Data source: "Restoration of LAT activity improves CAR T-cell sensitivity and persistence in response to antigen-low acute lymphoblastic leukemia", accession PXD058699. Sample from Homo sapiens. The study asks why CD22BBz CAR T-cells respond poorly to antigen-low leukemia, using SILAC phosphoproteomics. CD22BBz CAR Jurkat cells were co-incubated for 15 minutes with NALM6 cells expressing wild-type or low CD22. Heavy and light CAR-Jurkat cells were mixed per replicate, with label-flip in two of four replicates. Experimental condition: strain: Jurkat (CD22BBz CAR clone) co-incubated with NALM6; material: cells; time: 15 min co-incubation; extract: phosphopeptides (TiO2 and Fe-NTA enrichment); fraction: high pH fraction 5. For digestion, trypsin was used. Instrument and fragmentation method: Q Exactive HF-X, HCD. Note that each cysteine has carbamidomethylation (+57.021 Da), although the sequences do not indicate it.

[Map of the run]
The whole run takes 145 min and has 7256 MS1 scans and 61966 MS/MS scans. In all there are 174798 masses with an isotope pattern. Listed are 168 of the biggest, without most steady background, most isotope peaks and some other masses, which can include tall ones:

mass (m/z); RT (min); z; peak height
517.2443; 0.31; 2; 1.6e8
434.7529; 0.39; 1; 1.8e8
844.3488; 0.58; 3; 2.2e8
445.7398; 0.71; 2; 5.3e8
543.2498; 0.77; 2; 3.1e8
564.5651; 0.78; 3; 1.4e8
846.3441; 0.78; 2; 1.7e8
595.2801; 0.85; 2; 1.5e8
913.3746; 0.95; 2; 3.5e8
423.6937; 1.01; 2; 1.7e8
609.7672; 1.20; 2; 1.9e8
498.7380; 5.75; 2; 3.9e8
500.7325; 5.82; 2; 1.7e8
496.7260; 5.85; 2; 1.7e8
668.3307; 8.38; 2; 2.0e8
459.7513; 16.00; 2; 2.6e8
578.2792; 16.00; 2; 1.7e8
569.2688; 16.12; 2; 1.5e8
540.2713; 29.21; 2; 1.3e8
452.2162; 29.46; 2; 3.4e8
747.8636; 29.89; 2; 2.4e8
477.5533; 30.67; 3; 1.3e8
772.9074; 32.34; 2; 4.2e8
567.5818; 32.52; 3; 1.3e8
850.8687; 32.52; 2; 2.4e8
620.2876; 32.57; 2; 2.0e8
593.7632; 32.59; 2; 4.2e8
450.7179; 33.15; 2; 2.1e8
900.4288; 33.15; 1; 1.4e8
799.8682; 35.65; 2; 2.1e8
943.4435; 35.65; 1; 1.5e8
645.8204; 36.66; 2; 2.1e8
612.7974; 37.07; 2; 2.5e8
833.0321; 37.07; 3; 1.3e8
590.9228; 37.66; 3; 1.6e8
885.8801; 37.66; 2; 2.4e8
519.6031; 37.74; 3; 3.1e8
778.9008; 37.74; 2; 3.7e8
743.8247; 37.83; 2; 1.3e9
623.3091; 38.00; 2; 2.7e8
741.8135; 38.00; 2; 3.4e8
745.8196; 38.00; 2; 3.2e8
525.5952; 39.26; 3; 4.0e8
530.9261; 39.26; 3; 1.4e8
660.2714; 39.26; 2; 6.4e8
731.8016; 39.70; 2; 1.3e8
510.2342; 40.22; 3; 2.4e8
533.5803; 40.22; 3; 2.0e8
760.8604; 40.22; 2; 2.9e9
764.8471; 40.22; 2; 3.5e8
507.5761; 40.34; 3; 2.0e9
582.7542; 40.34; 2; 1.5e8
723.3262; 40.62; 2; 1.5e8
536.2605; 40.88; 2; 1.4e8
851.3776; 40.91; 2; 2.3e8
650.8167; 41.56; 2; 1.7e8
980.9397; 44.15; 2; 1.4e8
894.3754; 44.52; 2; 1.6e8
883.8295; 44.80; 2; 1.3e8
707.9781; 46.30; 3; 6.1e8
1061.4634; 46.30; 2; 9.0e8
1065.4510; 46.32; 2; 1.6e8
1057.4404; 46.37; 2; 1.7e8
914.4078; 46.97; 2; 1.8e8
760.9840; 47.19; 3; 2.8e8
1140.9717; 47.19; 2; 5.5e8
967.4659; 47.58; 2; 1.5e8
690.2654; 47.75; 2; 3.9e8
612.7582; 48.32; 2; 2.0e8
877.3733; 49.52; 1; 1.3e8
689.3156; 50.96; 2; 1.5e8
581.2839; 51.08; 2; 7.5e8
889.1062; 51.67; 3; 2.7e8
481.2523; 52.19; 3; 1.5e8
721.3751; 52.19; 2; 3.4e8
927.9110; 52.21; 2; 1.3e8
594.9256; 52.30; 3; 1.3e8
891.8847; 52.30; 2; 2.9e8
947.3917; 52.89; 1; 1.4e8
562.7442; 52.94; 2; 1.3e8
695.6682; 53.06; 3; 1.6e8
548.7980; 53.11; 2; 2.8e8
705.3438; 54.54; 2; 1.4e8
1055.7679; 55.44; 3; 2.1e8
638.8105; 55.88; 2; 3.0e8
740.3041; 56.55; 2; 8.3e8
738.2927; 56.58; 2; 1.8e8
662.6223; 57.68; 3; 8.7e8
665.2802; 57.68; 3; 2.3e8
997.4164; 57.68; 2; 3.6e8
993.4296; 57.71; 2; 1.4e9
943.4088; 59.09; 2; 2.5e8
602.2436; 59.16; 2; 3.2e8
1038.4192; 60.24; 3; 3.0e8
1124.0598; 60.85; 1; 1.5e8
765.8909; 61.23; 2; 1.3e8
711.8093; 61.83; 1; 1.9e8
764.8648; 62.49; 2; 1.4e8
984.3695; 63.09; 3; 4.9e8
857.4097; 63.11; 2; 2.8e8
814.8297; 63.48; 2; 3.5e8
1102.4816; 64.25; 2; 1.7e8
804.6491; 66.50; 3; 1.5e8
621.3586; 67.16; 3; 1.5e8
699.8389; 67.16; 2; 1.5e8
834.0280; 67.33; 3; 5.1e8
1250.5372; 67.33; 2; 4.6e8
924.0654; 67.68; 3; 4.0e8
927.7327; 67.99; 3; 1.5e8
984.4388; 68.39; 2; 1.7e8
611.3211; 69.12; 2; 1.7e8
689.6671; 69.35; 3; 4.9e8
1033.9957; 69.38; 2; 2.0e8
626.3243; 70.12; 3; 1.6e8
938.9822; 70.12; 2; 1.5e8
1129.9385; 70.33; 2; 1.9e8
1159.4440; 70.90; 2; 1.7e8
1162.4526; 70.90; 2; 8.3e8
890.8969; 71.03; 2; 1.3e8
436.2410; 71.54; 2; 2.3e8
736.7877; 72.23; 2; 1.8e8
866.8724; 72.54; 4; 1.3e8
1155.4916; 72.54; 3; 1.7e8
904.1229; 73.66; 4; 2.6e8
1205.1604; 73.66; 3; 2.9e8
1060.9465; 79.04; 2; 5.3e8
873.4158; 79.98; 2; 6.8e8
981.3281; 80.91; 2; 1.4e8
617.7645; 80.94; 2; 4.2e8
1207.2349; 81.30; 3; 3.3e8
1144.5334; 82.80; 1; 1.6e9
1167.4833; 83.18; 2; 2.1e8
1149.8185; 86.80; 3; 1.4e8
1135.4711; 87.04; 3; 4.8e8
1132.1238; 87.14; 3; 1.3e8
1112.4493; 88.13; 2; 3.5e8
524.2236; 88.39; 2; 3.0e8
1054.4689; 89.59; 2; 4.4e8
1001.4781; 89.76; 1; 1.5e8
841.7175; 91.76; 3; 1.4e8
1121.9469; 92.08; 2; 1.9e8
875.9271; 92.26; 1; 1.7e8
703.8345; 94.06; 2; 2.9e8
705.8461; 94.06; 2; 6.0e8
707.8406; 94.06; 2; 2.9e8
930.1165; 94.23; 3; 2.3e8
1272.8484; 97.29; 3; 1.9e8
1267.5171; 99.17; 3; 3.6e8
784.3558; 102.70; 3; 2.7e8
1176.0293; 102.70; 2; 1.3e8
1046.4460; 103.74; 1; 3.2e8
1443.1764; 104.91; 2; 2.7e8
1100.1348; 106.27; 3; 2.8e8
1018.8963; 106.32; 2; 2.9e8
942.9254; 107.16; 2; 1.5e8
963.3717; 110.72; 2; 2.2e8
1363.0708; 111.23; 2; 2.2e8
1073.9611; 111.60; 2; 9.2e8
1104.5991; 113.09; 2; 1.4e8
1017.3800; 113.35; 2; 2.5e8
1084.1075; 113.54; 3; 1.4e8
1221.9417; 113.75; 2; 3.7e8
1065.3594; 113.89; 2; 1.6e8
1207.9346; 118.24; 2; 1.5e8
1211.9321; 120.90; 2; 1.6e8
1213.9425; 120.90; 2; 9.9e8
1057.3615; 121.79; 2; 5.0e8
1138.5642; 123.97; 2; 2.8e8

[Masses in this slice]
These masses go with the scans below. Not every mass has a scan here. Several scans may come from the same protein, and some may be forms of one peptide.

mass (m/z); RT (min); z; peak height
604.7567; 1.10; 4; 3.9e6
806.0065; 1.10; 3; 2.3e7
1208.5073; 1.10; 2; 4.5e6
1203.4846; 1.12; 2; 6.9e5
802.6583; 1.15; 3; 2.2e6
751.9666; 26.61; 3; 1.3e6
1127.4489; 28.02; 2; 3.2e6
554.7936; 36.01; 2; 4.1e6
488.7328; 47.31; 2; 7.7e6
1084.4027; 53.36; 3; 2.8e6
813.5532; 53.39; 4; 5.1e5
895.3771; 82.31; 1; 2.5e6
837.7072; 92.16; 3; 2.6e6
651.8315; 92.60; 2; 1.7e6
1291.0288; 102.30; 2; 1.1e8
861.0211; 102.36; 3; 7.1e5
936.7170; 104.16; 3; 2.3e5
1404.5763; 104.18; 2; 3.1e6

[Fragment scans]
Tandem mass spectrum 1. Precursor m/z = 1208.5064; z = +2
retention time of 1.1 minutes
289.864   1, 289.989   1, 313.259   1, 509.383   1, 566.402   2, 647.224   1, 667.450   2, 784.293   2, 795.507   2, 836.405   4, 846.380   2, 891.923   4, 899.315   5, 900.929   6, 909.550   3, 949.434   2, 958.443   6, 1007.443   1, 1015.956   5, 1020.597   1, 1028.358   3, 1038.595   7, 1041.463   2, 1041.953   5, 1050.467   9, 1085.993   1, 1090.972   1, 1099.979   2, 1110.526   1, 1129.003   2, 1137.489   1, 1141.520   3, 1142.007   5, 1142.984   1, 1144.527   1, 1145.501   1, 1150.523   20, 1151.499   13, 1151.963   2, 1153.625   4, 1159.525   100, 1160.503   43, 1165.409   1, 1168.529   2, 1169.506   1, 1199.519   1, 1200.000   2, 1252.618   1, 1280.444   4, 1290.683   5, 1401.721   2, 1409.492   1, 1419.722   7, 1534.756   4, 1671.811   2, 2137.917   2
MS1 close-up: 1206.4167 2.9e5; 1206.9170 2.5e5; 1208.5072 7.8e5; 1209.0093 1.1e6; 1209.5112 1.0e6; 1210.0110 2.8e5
Identified fragments: y2 (313.259); y4 (509.383); y5 (566.402); y6 (667.450); b7-H3PO4 (784.293); y8 (795.507); y15^2 (836.405); y16-H2O^2 (891.923); b8-H3PO4 (899.315); y16^2 (900.929); y9 (909.550); y17-H2O^2 (949.434); y17^2 (958.443); y18-NH3^2 (1007.443); y18^2 (1015.956); b9-H3PO4 (1028.358); y10 (1038.595); y19-H3PO4^2 (1050.467); y20-H3PO4^2 (1085.993); y11 (1153.625); parent-H3PO4^2 (1159.525); b10-H3PO4 (1165.409); parent-NH3^2 (1200.000); b11-H3PO4 (1280.444); y12 (1290.683); y13-H2O (1401.721); b12-H3PO4 (1409.492); y13 (1419.722); y14 (1534.756); y15 (1671.811); b20-H3PO4 (2137.917)
Best candidate: FAS(ph)DDEHDEHDENGATGPVK(+4)R(+6)
Assignment confidence: confident, 99%
From: Lupus La protein (SSB, P05455)

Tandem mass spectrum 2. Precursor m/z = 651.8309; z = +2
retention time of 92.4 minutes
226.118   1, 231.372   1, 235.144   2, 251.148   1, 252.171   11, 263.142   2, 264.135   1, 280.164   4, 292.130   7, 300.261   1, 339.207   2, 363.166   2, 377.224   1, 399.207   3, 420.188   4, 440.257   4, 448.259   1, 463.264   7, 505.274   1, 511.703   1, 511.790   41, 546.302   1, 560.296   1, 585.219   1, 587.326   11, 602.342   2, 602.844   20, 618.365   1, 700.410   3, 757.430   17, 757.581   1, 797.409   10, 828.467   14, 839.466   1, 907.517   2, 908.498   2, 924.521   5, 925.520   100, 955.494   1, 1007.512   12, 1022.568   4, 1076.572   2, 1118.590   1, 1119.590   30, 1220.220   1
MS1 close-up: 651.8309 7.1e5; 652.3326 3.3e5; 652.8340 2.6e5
Identified fragments: int(PAG) (226.118); b3-H3PO4 (280.164); y3 (339.207); y4 (440.257); b5-H3PO4 (448.259); y9^2 (463.264); b6-H3PO4 (505.274); y10^2 (511.790); y11-H3PO4^2 (546.302); y5 (587.326); parent-H3PO4^2 (602.844); b7-H3PO4 (618.365); y6 (700.410); y7 (757.430); y8 (828.467); y9-H2O (907.517); y9-NH3 (908.498); y9 (925.520); y10 (1022.568)
Best candidate: LS(ph)PPAGLFTSAR(+6)
Assignment confidence: confident, 99%
From: Signal transducer and activator of transcription 5A (STAT5A, P42229)

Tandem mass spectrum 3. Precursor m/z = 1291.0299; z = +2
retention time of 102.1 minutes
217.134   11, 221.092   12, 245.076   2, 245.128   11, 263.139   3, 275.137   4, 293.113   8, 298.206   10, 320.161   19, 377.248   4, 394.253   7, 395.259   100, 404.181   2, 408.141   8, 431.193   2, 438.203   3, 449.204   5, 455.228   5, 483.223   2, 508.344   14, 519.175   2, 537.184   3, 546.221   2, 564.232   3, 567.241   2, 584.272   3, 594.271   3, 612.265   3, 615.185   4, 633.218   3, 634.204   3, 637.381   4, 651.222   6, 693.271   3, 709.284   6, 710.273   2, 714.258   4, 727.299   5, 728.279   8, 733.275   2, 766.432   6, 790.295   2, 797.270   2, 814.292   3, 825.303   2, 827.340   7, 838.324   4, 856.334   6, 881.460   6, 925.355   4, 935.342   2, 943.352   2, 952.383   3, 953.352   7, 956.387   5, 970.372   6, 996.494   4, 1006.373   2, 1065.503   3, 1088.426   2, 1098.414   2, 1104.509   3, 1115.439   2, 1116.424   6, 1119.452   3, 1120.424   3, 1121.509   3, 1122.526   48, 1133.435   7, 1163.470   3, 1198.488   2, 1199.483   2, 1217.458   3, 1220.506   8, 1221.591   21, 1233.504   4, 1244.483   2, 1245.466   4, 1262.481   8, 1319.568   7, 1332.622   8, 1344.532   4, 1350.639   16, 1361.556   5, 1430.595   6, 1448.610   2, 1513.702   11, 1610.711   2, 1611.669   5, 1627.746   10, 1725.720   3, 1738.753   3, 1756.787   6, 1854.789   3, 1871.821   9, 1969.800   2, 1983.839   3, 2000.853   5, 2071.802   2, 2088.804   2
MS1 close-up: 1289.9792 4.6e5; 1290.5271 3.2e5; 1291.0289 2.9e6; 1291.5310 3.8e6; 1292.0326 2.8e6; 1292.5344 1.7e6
Identified fragments: int(PF-CO) (217.134); b2 (221.092); int(ED) (245.076); int(PF) (245.128); int(VY) (263.139); int(YE) (293.113); y2 (298.206); b3 (320.161); y3-H2O (377.248); y3 (395.259); int(YED) (408.141); int(GVYE) (449.204); a4 (455.228); b4 (483.223); y4 (508.344); int(YEDE) (537.184); a5 (584.272); b5 (612.265); y5 (637.381); b6-H2O (709.284); b6 (727.299); y6 (766.432); b7-H2O (838.324); b7 (856.334); y7 (881.460); b8-H2O (952.383); b8-NH3 (953.352); b8 (970.372); y8 (996.494); y9-H3PO4 (1065.503); b9-H2O (1115.439); b9-NH3 (1116.424); y10-H3PO4 (1122.526); b9 (1133.435); y9 (1163.470); y10 (1220.506); y11-H3PO4 (1221.591); b10-H2O (1244.483); b10-NH3 (1245.466); b10 (1262.481); y11 (1319.568); b11-NH3 (1344.532); y12-H3PO4 (1350.639); b11 (1361.556); y12-H2O (1430.595); y12 (1448.610); y13-H3PO4 (1513.702); y13 (1611.669); y14-H3PO4 (1627.746); y14 (1725.720); y15-H3PO4 (1756.787); y15 (1854.789); y16-H3PO4 (1871.821); y16 (1969.800); y17-H3PO4 (2000.853); b18-H3PO4 (2088.804)
Best candidate: YGVYEDENYEVGS(ph)DDEEIPFK(+4)
Assignment confidence: confident, 99%
From: E3 ubiquitin-protein ligase RNF113A (RNF113A, O15541)

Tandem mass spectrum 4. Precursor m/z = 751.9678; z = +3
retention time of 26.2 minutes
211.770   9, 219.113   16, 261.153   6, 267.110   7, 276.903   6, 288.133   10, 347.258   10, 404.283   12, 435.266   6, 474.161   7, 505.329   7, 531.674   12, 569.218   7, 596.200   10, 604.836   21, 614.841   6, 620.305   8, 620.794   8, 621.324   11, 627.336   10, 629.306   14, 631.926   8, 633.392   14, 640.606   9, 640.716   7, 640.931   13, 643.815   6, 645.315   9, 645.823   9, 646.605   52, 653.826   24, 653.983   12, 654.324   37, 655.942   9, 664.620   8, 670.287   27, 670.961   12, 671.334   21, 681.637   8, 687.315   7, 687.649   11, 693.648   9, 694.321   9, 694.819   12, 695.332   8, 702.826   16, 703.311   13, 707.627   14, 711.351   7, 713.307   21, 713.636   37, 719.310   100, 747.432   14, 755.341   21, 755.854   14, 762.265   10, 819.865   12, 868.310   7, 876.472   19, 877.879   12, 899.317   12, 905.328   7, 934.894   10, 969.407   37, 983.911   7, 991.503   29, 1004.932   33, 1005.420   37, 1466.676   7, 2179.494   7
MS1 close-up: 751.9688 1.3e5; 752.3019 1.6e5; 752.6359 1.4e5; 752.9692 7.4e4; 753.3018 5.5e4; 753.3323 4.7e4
Relative to scan 1, the neutral mass is about 162.12 Da lighter. Shifted by that mass: that scan's y4 to 347.258 (y3 here), y5 to 404.283 (y4 here), y6 to 505.329 (y5 here), y8 to 633.392 (y7 here), y9 to 747.432 (y8 here).
Identified fragments: b2 (219.113); b3-H3PO4 (288.133); y3 (347.258); y4 (404.283); y5 (505.329); y12-H2O^2 (620.305); y12-NH3^2 (620.794); y12^2 (629.306); y7 (633.392); b11-H3PO4^2 (640.716); parent-H3PO4^3 (719.310); y8 (747.432); y14^2 (755.341); b13-H3PO4^2 (762.265); y15^2 (819.865); y9 (876.472); b8-H3PO4 (899.317); b17-H3PO4^2 (905.328); y17^2 (934.894); y18-H3PO4^2 (969.407); y10 (991.503); y19-H3PO4^2 (1004.932)
Best candidate: FAS(ph)DDEHDEHDENGATGPVK(+4)
Assignment confidence: confident, 99%
From: Lupus La protein (SSB, P05455)

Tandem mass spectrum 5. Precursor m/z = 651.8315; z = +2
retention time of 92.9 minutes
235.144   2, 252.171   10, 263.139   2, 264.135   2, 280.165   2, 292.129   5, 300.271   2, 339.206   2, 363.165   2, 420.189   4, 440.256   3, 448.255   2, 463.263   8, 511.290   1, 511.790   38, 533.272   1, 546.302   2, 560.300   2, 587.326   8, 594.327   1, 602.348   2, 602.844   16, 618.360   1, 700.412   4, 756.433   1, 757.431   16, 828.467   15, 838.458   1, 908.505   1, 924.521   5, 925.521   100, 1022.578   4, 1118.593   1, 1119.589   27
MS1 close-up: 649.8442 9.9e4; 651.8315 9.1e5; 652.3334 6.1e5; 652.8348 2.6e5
The same precursor as scan 2 and at about the same time. Shared peaks include scan 2's y5, y6, y7, y8, y9, y9^2, y10 and y10^2.
Identified fragments: b3-H3PO4 (280.165); y3 (339.206); y4 (440.256); b5-H3PO4 (448.255); y9^2 (463.263); y10^2 (511.790); y11-H3PO4^2 (546.302); y5 (587.326); parent-H3PO4^2 (602.844); b7-H3PO4 (618.360); y6 (700.412); y7 (757.431); y8 (828.467); y9 (925.521); y10 (1022.578)
Best candidate: LS(ph)PPAGLFTSAR(+6)
Assignment confidence: confident, 99%
From: Signal transducer and activator of transcription 5A (STAT5A, P42229)

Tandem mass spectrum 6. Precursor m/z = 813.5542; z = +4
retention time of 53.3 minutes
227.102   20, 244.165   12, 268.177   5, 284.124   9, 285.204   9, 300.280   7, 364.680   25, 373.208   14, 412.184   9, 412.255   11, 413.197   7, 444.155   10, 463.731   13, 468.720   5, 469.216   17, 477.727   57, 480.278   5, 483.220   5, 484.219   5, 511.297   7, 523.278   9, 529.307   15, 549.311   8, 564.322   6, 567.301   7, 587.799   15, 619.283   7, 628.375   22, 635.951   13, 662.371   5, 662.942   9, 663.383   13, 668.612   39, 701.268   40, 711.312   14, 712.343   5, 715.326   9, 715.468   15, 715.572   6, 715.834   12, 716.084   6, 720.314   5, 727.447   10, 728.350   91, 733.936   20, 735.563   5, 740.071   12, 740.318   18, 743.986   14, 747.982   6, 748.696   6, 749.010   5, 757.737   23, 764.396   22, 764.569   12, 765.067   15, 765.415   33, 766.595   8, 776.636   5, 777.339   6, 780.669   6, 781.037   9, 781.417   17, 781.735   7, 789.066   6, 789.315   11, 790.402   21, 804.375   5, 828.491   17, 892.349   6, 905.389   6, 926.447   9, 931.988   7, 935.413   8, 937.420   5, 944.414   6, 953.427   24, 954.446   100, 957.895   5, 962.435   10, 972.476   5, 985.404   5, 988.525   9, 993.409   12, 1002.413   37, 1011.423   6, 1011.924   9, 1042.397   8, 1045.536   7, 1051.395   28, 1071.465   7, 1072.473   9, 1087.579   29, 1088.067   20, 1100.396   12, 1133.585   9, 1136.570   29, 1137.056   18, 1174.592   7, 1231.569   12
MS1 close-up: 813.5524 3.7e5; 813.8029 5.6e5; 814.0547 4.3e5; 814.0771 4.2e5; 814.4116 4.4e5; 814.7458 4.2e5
Identified fragments: b2-NH3 (268.177); int(EPG) (284.124); b2 (285.204); b6^2 (364.680); y3 (373.208); b11^3 (413.197); int(PACD) (444.155); b8-H2O^2 (468.720); b8-NH3^2 (469.216); b8^2 (477.727); y4-H2O (511.297); y9^2 (523.278); y4 (529.307); y10^2 (587.799); b11^2 (619.283); y5 (628.375); y6 (727.447); b6 (728.350); y19^3 (766.595); parent-H3PO4^4 (789.066); parent-H3PO4^4 M+1 (789.315); y7 (828.491); a8 (926.447); b8-NH3 (937.420); b8 (954.446); y8 (988.525); y9 (1045.536); y19-H3PO4^2 (1100.396); y10 (1174.592)
Best candidate: KRPACDPEPGES(ph)GS(ph)S(ph)S(ph)DEGCTVVRPEK
Assignment confidence: fairly confident, 85%
From: E3 ubiquitin-protein ligase RNF113A (RNF113A, O15541)

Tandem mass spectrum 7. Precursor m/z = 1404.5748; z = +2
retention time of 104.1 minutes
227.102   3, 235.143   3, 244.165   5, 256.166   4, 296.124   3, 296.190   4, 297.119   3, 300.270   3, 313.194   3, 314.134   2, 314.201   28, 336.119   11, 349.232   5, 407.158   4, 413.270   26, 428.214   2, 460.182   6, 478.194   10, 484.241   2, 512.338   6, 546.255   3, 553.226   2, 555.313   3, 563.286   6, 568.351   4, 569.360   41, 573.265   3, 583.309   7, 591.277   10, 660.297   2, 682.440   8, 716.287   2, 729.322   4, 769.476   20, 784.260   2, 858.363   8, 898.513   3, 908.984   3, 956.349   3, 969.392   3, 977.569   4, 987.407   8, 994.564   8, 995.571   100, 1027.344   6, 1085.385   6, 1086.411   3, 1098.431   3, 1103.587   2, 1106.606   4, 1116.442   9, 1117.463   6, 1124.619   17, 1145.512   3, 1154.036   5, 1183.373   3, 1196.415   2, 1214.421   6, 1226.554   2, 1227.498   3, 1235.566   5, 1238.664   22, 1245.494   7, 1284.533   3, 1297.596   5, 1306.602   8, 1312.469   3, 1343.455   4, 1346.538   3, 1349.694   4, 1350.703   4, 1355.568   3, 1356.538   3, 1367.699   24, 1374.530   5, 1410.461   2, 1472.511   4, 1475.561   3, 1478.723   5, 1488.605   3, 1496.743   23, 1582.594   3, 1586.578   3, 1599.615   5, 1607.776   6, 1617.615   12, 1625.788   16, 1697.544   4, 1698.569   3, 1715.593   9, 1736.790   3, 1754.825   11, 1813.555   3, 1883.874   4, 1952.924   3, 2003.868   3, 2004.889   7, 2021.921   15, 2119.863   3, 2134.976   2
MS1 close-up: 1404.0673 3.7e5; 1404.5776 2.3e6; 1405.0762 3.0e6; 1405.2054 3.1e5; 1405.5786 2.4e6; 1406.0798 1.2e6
Identified fragments: int(EP) (227.102); int(GVV) (256.166); int(PES-H2O) (296.124); y2-H2O (296.190); int(PES) (314.134); y2 (314.201); int(YGD) (336.119); int(AYGD) (407.158); y3 (413.270); b5-H2O (460.182); b5 (478.194); int(PESLG) (484.241); y4 (512.338); a6 (563.286); y5 (569.360); b6-H2O (573.265); int(PESLGV) (583.309); b6 (591.277); b7-H3PO4 (660.297); y6 (682.440); y7 (769.476); y8 (898.513); b9-H3PO4 (956.349); y9-H2O (977.569); y9 (995.571); b10-H3PO4 (1085.385); y10-H2O (1106.606); y10 (1124.619); b10 (1183.373); b11-H3PO4 (1214.421); y11 (1238.664); y22-H3PO4^2 (1284.533); b12-H3PO4 (1343.455); y12-H2O (1349.694); y12-H2O M+1 (1350.703); y12 (1367.699); b13-H3PO4 (1472.511); y13-H2O (1478.723); y13 (1496.743); y14-H2O (1607.776); y14 (1625.788); b15-H3PO4 (1715.593); y15 (1754.825); b15 (1813.555); y16 (1883.874)
Best candidate: AAYGDLS(ph)S(ph)EEEEENEPESLGVVYK(+4)
Assignment confidence: confident, 99%
From: E3 ubiquitin-protein ligase RNF113A (RNF113A, O15541)

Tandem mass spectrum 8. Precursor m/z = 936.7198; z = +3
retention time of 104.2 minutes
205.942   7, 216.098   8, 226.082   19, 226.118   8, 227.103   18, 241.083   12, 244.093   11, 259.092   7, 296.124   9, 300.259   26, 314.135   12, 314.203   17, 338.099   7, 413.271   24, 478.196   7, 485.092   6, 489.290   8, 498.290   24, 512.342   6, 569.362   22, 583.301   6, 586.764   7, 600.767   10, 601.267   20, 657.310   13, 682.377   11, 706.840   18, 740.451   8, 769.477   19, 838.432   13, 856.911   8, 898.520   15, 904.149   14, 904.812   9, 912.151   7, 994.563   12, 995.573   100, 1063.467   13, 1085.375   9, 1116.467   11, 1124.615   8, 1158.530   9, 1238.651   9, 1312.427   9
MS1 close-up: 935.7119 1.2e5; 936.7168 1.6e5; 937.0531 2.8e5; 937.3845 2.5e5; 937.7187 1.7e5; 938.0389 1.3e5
Same neutral mass as scan 7, at another charge and at about the same time. Shared peaks include scan 7's y3, y4, y5, y7, y8, y9, y10 and y11.
Identified fragments: int(EN-CO) (216.098); int(EN-H2O) (226.082); int(EP) (227.103); int(EE-H2O) (241.083); int(EN) (244.093); int(EE) (259.092); int(PES-H2O) (296.124); int(PES) (314.135); y2 (314.203); y3 (413.271); b5 (478.196); y9-H2O^2 (489.290); y9^2 (498.290); y4 (512.342); y5 (569.362); y7 (769.477); y8 (898.520); y9 (995.573); b10-H3PO4 (1085.375); y10 (1124.615); y11 (1238.651)
Best candidate: AAYGDLS(ph)S(ph)EEEEENEPESLGVVYK(+4)
Assignment confidence: fairly confident, 95%
From: E3 ubiquitin-protein ligase RNF113A (RNF113A, O15541)

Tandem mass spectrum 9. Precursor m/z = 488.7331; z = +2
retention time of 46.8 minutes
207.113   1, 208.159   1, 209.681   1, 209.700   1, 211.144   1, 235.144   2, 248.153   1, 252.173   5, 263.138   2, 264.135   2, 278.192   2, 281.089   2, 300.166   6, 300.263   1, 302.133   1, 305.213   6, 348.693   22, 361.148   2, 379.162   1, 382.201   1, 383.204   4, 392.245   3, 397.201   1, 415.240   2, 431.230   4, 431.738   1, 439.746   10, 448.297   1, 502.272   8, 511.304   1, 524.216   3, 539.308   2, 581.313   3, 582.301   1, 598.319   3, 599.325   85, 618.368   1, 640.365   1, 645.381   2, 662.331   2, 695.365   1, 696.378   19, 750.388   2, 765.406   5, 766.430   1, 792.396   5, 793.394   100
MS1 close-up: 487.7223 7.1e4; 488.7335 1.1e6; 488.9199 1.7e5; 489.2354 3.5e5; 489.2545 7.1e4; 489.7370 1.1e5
Identified fragments: b2 (281.089); y5^2 (300.166); y6^2 (348.693); y7-H3PO4^2 (383.204); y3 (415.240); parent-H3PO4^2 (439.746); y4 (502.272); y5-H2O (581.313); y5-NH3 (582.301); y5 (599.325); y6 (696.378); y7-H3PO4 (765.406)
Best candidate: IS(ph)PPSYAR(+6)
Assignment confidence: confident, 99%
From: CLK4-associating serine/arginine rich protein (CLASRP, Q8N2M8)

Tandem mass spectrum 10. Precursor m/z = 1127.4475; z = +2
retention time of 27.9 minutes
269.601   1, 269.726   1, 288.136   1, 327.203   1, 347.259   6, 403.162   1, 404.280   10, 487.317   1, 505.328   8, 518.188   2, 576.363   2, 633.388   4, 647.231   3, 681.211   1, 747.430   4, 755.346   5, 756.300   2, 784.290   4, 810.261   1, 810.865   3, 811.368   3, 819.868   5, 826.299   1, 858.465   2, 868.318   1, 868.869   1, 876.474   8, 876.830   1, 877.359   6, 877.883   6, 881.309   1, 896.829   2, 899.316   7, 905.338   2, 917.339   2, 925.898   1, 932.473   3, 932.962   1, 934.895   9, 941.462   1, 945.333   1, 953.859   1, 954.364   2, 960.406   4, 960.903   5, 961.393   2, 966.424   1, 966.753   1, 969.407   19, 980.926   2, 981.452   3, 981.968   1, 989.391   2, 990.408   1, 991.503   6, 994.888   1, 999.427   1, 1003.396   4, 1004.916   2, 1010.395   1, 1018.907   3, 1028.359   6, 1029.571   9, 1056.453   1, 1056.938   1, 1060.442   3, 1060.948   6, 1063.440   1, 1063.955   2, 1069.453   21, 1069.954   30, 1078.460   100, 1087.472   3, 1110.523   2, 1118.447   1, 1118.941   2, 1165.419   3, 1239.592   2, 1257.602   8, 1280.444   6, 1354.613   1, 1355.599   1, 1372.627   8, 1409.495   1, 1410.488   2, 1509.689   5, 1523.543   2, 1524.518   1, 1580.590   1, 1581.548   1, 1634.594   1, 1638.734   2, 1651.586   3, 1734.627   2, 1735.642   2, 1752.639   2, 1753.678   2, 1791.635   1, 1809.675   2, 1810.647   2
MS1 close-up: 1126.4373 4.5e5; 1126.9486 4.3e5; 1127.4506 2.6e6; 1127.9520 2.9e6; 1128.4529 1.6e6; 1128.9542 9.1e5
The same neutral mass as scan 4, in a different charge state, but 2 min later. Recurring here: scan 4's y5, y7, y8, y9, y10, y14^2, y15^2 and y17^2.
Identified fragments: b3-H3PO4 (288.136); y3 (347.259); b4-H3PO4 (403.162); y4 (404.280); y5-H2O (487.317); y5 (505.328); b5-H3PO4 (518.188); y6 (576.363); y7 (633.388); b6-H3PO4 (647.231); y8 (747.430); y14^2 (755.346); b7-H3PO4 (784.290); y15-H2O^2 (810.865); y15-H2O^2 M+1 (811.368); y15^2 (819.868); b15-H3PO4^2 (826.299); y9-H2O (858.465); y16-NH3^2 (868.869); y9 (876.474); b16-H3PO4^2 (876.830); b8-H3PO4 (899.316); b17-H3PO4^2 (905.338); y17-H2O^2 (925.898); y17^2 (934.895); b18-H3PO4^2 (953.859); b18-H3PO4^2 M+1 (954.364); y18-H3PO4^2 (969.407); y10 (991.503); b19-H3PO4^2 (1003.396); y19-H3PO4^2 (1004.916); b9-H3PO4 (1028.359); parent-H3PO4^2 (1078.460); parent-H2O^2 (1118.447); parent-NH3^2 (1118.941); b10-H3PO4 (1165.419); y12-H2O (1239.592); y12 (1257.602); b11-H3PO4 (1280.444); y13-H2O (1354.613); y13-NH3 (1355.599); y13 (1372.627); b12-H3PO4 (1409.495); b12-H3PO4 M+1 (1410.488); y14 (1509.689); b13-H3PO4 (1523.543); y15 (1638.734); b15-H3PO4 (1651.586); b16-H3PO4 (1752.639)
Best candidate: FAS(ph)DDEHDEHDENGATGPVK(+4)
Assignment confidence: confident, 99%
From: Lupus La protein (SSB, P05455)

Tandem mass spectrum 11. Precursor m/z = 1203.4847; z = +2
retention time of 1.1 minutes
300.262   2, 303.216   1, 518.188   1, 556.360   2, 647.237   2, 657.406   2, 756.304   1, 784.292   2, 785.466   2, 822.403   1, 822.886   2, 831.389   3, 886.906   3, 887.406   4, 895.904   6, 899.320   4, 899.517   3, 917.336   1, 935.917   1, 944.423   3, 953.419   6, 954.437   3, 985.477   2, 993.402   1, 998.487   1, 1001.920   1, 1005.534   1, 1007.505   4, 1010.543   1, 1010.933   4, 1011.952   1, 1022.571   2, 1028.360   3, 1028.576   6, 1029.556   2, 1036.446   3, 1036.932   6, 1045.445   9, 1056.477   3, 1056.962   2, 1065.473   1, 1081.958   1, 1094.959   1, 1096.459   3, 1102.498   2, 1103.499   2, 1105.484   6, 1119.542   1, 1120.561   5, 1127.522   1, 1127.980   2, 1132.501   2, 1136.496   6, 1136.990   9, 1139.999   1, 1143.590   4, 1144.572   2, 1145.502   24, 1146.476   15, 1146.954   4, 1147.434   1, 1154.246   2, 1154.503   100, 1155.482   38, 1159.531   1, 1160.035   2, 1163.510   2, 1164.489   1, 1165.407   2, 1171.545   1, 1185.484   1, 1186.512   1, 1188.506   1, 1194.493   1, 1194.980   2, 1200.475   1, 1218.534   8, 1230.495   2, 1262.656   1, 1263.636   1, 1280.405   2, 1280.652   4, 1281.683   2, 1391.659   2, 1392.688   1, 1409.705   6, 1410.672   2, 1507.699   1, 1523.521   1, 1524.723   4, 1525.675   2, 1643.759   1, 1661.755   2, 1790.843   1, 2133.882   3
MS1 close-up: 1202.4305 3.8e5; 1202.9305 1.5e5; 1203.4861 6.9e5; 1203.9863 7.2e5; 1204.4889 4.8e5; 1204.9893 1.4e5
Compared with scan 1, this peptide measures about 10.04 Da lighter. Shifted by that mass: scan 1's y2 to 303.216, y5 to 556.360, y6 to 657.406, y8 to 785.466, y9 to 899.517.
Identified fragments: y2 (303.216); b5-H3PO4 (518.188); y5 (556.360); b6-H3PO4 (647.237); y6 (657.406); b7-H3PO4 (784.292); y8 (785.466); y15-NH3^2 (822.886); y15^2 (831.389); y16-H2O^2 (886.906); y16-NH3^2 (887.406); y16^2 (895.904); b8-H3PO4 (899.320); y9 (899.517); y17-H2O^2 (944.423); y17^2 (953.419); y18-H2O^2 (1001.920); y10-H2O (1010.543); y18^2 (1010.933); b9-H3PO4 (1028.360); y19-H3PO4^2 (1045.445); y11 (1143.590); parent-H3PO4^2 (1154.503); b10-H3PO4 (1165.407); parent-H2O^2 (1194.493); parent-NH3^2 (1194.980); y12-H2O (1262.656); y12-NH3 (1263.636); y12 (1280.652); y13-H2O (1391.659); y13 (1409.705); y14-NH3 (1507.699); b13-H3PO4 (1523.521); y14 (1524.723); y15-H2O (1643.759); y15 (1661.755); y16 (1790.843); b20-H3PO4 (2133.882)
Best candidate: FAS(ph)DDEHDEHDENGATGPVKR
Assignment confidence: confident, 99%
From: Lupus La protein (SSB, P05455)

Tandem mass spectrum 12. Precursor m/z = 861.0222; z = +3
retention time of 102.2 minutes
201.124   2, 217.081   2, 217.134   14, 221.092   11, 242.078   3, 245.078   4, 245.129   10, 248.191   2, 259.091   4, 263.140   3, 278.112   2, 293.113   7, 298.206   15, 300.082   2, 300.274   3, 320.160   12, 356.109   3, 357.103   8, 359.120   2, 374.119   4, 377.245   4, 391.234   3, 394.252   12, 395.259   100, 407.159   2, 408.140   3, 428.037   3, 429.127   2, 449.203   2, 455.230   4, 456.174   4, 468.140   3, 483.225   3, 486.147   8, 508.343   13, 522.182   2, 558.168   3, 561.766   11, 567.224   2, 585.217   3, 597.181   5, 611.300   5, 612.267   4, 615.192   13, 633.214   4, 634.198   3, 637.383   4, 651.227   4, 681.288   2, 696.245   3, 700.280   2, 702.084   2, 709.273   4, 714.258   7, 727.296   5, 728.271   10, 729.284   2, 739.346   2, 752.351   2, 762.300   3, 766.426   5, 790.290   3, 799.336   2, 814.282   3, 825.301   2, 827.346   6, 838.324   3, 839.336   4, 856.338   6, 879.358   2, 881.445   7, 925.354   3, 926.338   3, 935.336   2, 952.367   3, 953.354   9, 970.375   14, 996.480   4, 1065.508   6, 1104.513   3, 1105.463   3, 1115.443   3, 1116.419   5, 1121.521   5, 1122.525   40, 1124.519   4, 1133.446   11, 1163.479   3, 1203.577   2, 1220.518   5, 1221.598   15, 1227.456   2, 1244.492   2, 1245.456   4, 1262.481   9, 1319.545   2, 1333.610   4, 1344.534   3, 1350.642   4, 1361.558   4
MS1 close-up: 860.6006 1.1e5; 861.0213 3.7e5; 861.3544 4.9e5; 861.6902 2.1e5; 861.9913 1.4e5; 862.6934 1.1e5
The same neutral mass as scan 3, at another charge and at about the same time. Recurring here: scan 3's y3, y4, y5, y6, y7, y8, y9 and y10.
Identified fragments: int(ED-CO) (217.081); int(PF-CO) (217.134); b2 (221.092); int(ED) (245.078); int(PF) (245.129); int(EE) (259.091); int(VY) (263.140); int(NY) (278.112); int(YE) (293.113); y2 (298.206); b3 (320.160); int(EDE-H2O) (356.109); int(DEN) (359.120); int(EDE) (374.119); y3-H2O (377.245); y3 (395.259); int(ENY) (407.159); int(YED) (408.140); int(GVYE) (449.203); a4 (455.230); b4 (483.225); y4 (508.343); int(DENY) (522.182); y10-H3PO4^2 (561.766); y11-H3PO4^2 (611.300); b5 (612.267); y5 (637.383); b6-H2O (709.273); b6 (727.296); y6 (766.426); b7-H2O (838.324); b7 (856.338); y7 (881.445); b8-H2O (952.367); b8-NH3 (953.354); b8 (970.375); y8 (996.480); y9-H3PO4 (1065.508); b9-H2O (1115.443); b9-NH3 (1116.419); y10-H3PO4 (1122.525); b9 (1133.446); y9 (1163.479); y10 (1220.518); y11-H3PO4 (1221.598); b10-H2O (1244.492); b10-NH3 (1245.456); b10 (1262.481); b11-NH3 (1344.534); y12-H3PO4 (1350.642); b11 (1361.558)
Best candidate: YGVYEDENYEVGS(ph)DDEEIPFK(+4)
Assignment confidence: confident, 99%
From: E3 ubiquitin-protein ligase RNF113A (RNF113A, O15541)

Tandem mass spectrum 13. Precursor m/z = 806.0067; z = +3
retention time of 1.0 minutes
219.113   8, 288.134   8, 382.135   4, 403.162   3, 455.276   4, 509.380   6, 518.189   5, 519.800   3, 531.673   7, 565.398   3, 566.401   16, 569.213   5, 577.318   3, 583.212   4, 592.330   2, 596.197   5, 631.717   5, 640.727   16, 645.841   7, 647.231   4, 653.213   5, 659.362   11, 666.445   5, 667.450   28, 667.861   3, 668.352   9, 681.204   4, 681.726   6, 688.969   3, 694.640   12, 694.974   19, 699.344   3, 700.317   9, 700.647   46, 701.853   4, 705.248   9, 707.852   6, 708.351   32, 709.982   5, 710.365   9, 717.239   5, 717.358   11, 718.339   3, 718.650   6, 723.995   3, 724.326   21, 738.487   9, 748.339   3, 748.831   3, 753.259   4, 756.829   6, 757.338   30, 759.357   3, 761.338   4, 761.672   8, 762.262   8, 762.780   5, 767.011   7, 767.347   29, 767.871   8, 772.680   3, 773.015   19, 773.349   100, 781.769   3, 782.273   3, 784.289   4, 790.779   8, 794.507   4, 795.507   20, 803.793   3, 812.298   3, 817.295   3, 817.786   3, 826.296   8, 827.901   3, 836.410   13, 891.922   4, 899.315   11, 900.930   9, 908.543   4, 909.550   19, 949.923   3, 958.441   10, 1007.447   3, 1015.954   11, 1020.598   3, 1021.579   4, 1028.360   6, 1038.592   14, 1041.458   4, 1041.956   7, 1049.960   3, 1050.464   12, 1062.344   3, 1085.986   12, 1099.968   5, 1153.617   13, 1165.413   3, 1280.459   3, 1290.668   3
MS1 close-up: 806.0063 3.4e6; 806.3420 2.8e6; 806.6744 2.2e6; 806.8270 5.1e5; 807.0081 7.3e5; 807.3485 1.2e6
Same neutral mass as scan 1, in a different charge state and at about the same time. The peaks in common include that scan's y9, y10, y11, y12, y15^2, y16^2, y17^2 and y18^2.
Identified fragments: b2 (219.113); b3-H3PO4 (288.134); int(DEH) (382.135); b4-H3PO4 (403.162); y9^2 (455.276); y4 (509.380); b5-H3PO4 (518.189); y10^2 (519.800); y5 (566.401); y11^2 (577.318); b10-H3PO4^2 (583.212); b11-H3PO4^2 (640.727); y12^2 (645.841); b6-H3PO4 (647.231); y6 (667.450); y13-NH3^2 (701.853); b12-H3PO4^2 (705.248); y13^2 (710.365); y7 (738.487); y14-NH3^2 (759.357); b13-H3PO4^2 (762.262); y14^2 (767.871); parent-H3PO4^3 (773.349); b7-H3PO4 (784.289); b14-H3PO4^2 (790.779); y8 (795.507); b15-H3PO4^2 (826.296); y15-NH3^2 (827.901); y15^2 (836.410); y16-H2O^2 (891.922); b8-H3PO4 (899.315); y16^2 (900.930); y9 (909.550); y17-NH3^2 (949.923); y17^2 (958.441); y18-NH3^2 (1007.447); y18^2 (1015.954); b9-H3PO4 (1028.360); y10 (1038.592); y19-H3PO4^2 (1050.464); y20-H3PO4^2 (1085.986); y11 (1153.617); b10-H3PO4 (1165.413); y12 (1290.668)
Best candidate: FAS(ph)DDEHDEHDENGATGPVK(+4)R(+6)
Assignment confidence: confident, 99%
From: Lupus La protein (SSB, P05455)

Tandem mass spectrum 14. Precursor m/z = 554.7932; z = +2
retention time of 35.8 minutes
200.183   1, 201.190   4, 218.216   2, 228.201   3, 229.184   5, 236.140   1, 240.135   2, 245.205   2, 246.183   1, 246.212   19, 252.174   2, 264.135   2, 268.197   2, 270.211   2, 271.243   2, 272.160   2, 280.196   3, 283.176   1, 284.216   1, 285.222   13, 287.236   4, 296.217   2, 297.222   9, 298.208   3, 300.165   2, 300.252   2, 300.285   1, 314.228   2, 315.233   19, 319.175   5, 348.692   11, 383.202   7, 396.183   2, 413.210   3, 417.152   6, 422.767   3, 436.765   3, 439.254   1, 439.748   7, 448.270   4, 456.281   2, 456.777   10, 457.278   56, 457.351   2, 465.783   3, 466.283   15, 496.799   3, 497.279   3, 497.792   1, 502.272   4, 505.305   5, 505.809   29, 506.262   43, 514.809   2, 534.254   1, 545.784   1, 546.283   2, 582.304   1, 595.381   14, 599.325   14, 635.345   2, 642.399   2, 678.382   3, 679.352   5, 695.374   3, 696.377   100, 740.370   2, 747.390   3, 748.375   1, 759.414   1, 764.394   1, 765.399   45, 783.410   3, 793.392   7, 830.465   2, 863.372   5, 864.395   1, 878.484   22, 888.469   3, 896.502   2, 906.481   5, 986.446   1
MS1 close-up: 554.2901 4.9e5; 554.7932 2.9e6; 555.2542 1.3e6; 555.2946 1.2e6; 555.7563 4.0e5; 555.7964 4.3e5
Compared with scan 9, this peptide measures about 132.12 Da heavier. Recurring here: scan 9's y4, y5, y5^2, y6 and y6^2. Moved by the same mass: that scan's b2 to 413.210 (b3 here).
Identified fragments: a2 (218.216); b2-H2O (228.201); b2-NH3 (229.184); b2 (246.212); y2 (252.174); y5^2 (300.165); b3-H3PO4 (315.233); y6^2 (348.692); y7-H3PO4^2 (383.202); b3-NH3 (396.183); b3 (413.210); y8-H3PO4^2 (439.748); y4 (502.272); parent-H3PO4^2 (505.809); parent-H2O^2 (545.784); parent-NH3^2 (546.283); y5-NH3 (582.304); y5 (599.325); y6-NH3 (679.352); y6 (696.377); y7-H3PO4 (765.399); b8-H3PO4 (830.465); y7 (863.372); y8-H3PO4 (878.484)
Best candidate: K(+4)IS(ph)PPSYAR(+6)
Assignment confidence: confident, 99%
From: CLK4-associating serine/arginine rich protein (CLASRP, Q8N2M8)

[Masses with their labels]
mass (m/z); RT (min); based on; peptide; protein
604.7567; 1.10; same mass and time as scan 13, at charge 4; FAS(ph)DDEHDEHDENGATGPVK(+4)R(+6); SSB
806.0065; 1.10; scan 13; FAS(ph)DDEHDEHDENGATGPVK(+4)R(+6); SSB
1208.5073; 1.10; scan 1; FAS(ph)DDEHDEHDENGATGPVK(+4)R(+6); SSB
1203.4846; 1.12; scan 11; FAS(ph)DDEHDEHDENGATGPVKR; SSB
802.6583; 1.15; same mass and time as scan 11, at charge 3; FAS(ph)DDEHDEHDENGATGPVKR; SSB
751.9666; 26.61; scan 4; FAS(ph)DDEHDEHDENGATGPVK(+4); SSB
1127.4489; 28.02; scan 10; FAS(ph)DDEHDEHDENGATGPVK(+4); SSB
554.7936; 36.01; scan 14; K(+4)IS(ph)PPSYAR(+6); CLASRP
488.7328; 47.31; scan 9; IS(ph)PPSYAR(+6); CLASRP
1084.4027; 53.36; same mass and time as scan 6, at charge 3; KRPACDPEPGES(ph)GS(ph)S(ph)S(ph)DEGCTVVRPEK; RNF113A
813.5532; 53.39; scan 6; KRPACDPEPGES(ph)GS(ph)S(ph)S(ph)DEGCTVVRPEK; RNF113A
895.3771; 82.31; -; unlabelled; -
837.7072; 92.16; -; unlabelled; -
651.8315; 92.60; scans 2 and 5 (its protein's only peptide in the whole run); LS(ph)PPAGLFTSAR(+6); STAT5A (rests on one peptide)
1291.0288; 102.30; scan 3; YGVYEDENYEVGS(ph)DDEEIPFK(+4); RNF113A
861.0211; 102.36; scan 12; YGVYEDENYEVGS(ph)DDEEIPFK(+4); RNF113A
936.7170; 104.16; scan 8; AAYGDLS(ph)S(ph)EEEEENEPESLGVVYK(+4); RNF113A
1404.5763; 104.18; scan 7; AAYGDLS(ph)S(ph)EEEEENEPESLGVVYK(+4); RNF113A

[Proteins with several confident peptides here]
- Scans 1, 4, 10, 11 and 13: 2 peptides of Lupus La protein (SSB, P05455). These scans cover residues 364-384 of its 408 residues.
- Scans 3, 6, 7, 8 and 12: 3 peptides of E3 ubiquitin-protein ligase RNF113A (RNF113A, O15541). These scans cover residues 32-58, 78-101 and 241-261 of its 343 residues.
- Scans 9 and 14: 2 peptides of CLK4-associating serine/arginine rich protein (CLASRP, Q8N2M8). These scans cover residues 283-291 of its 674 residues.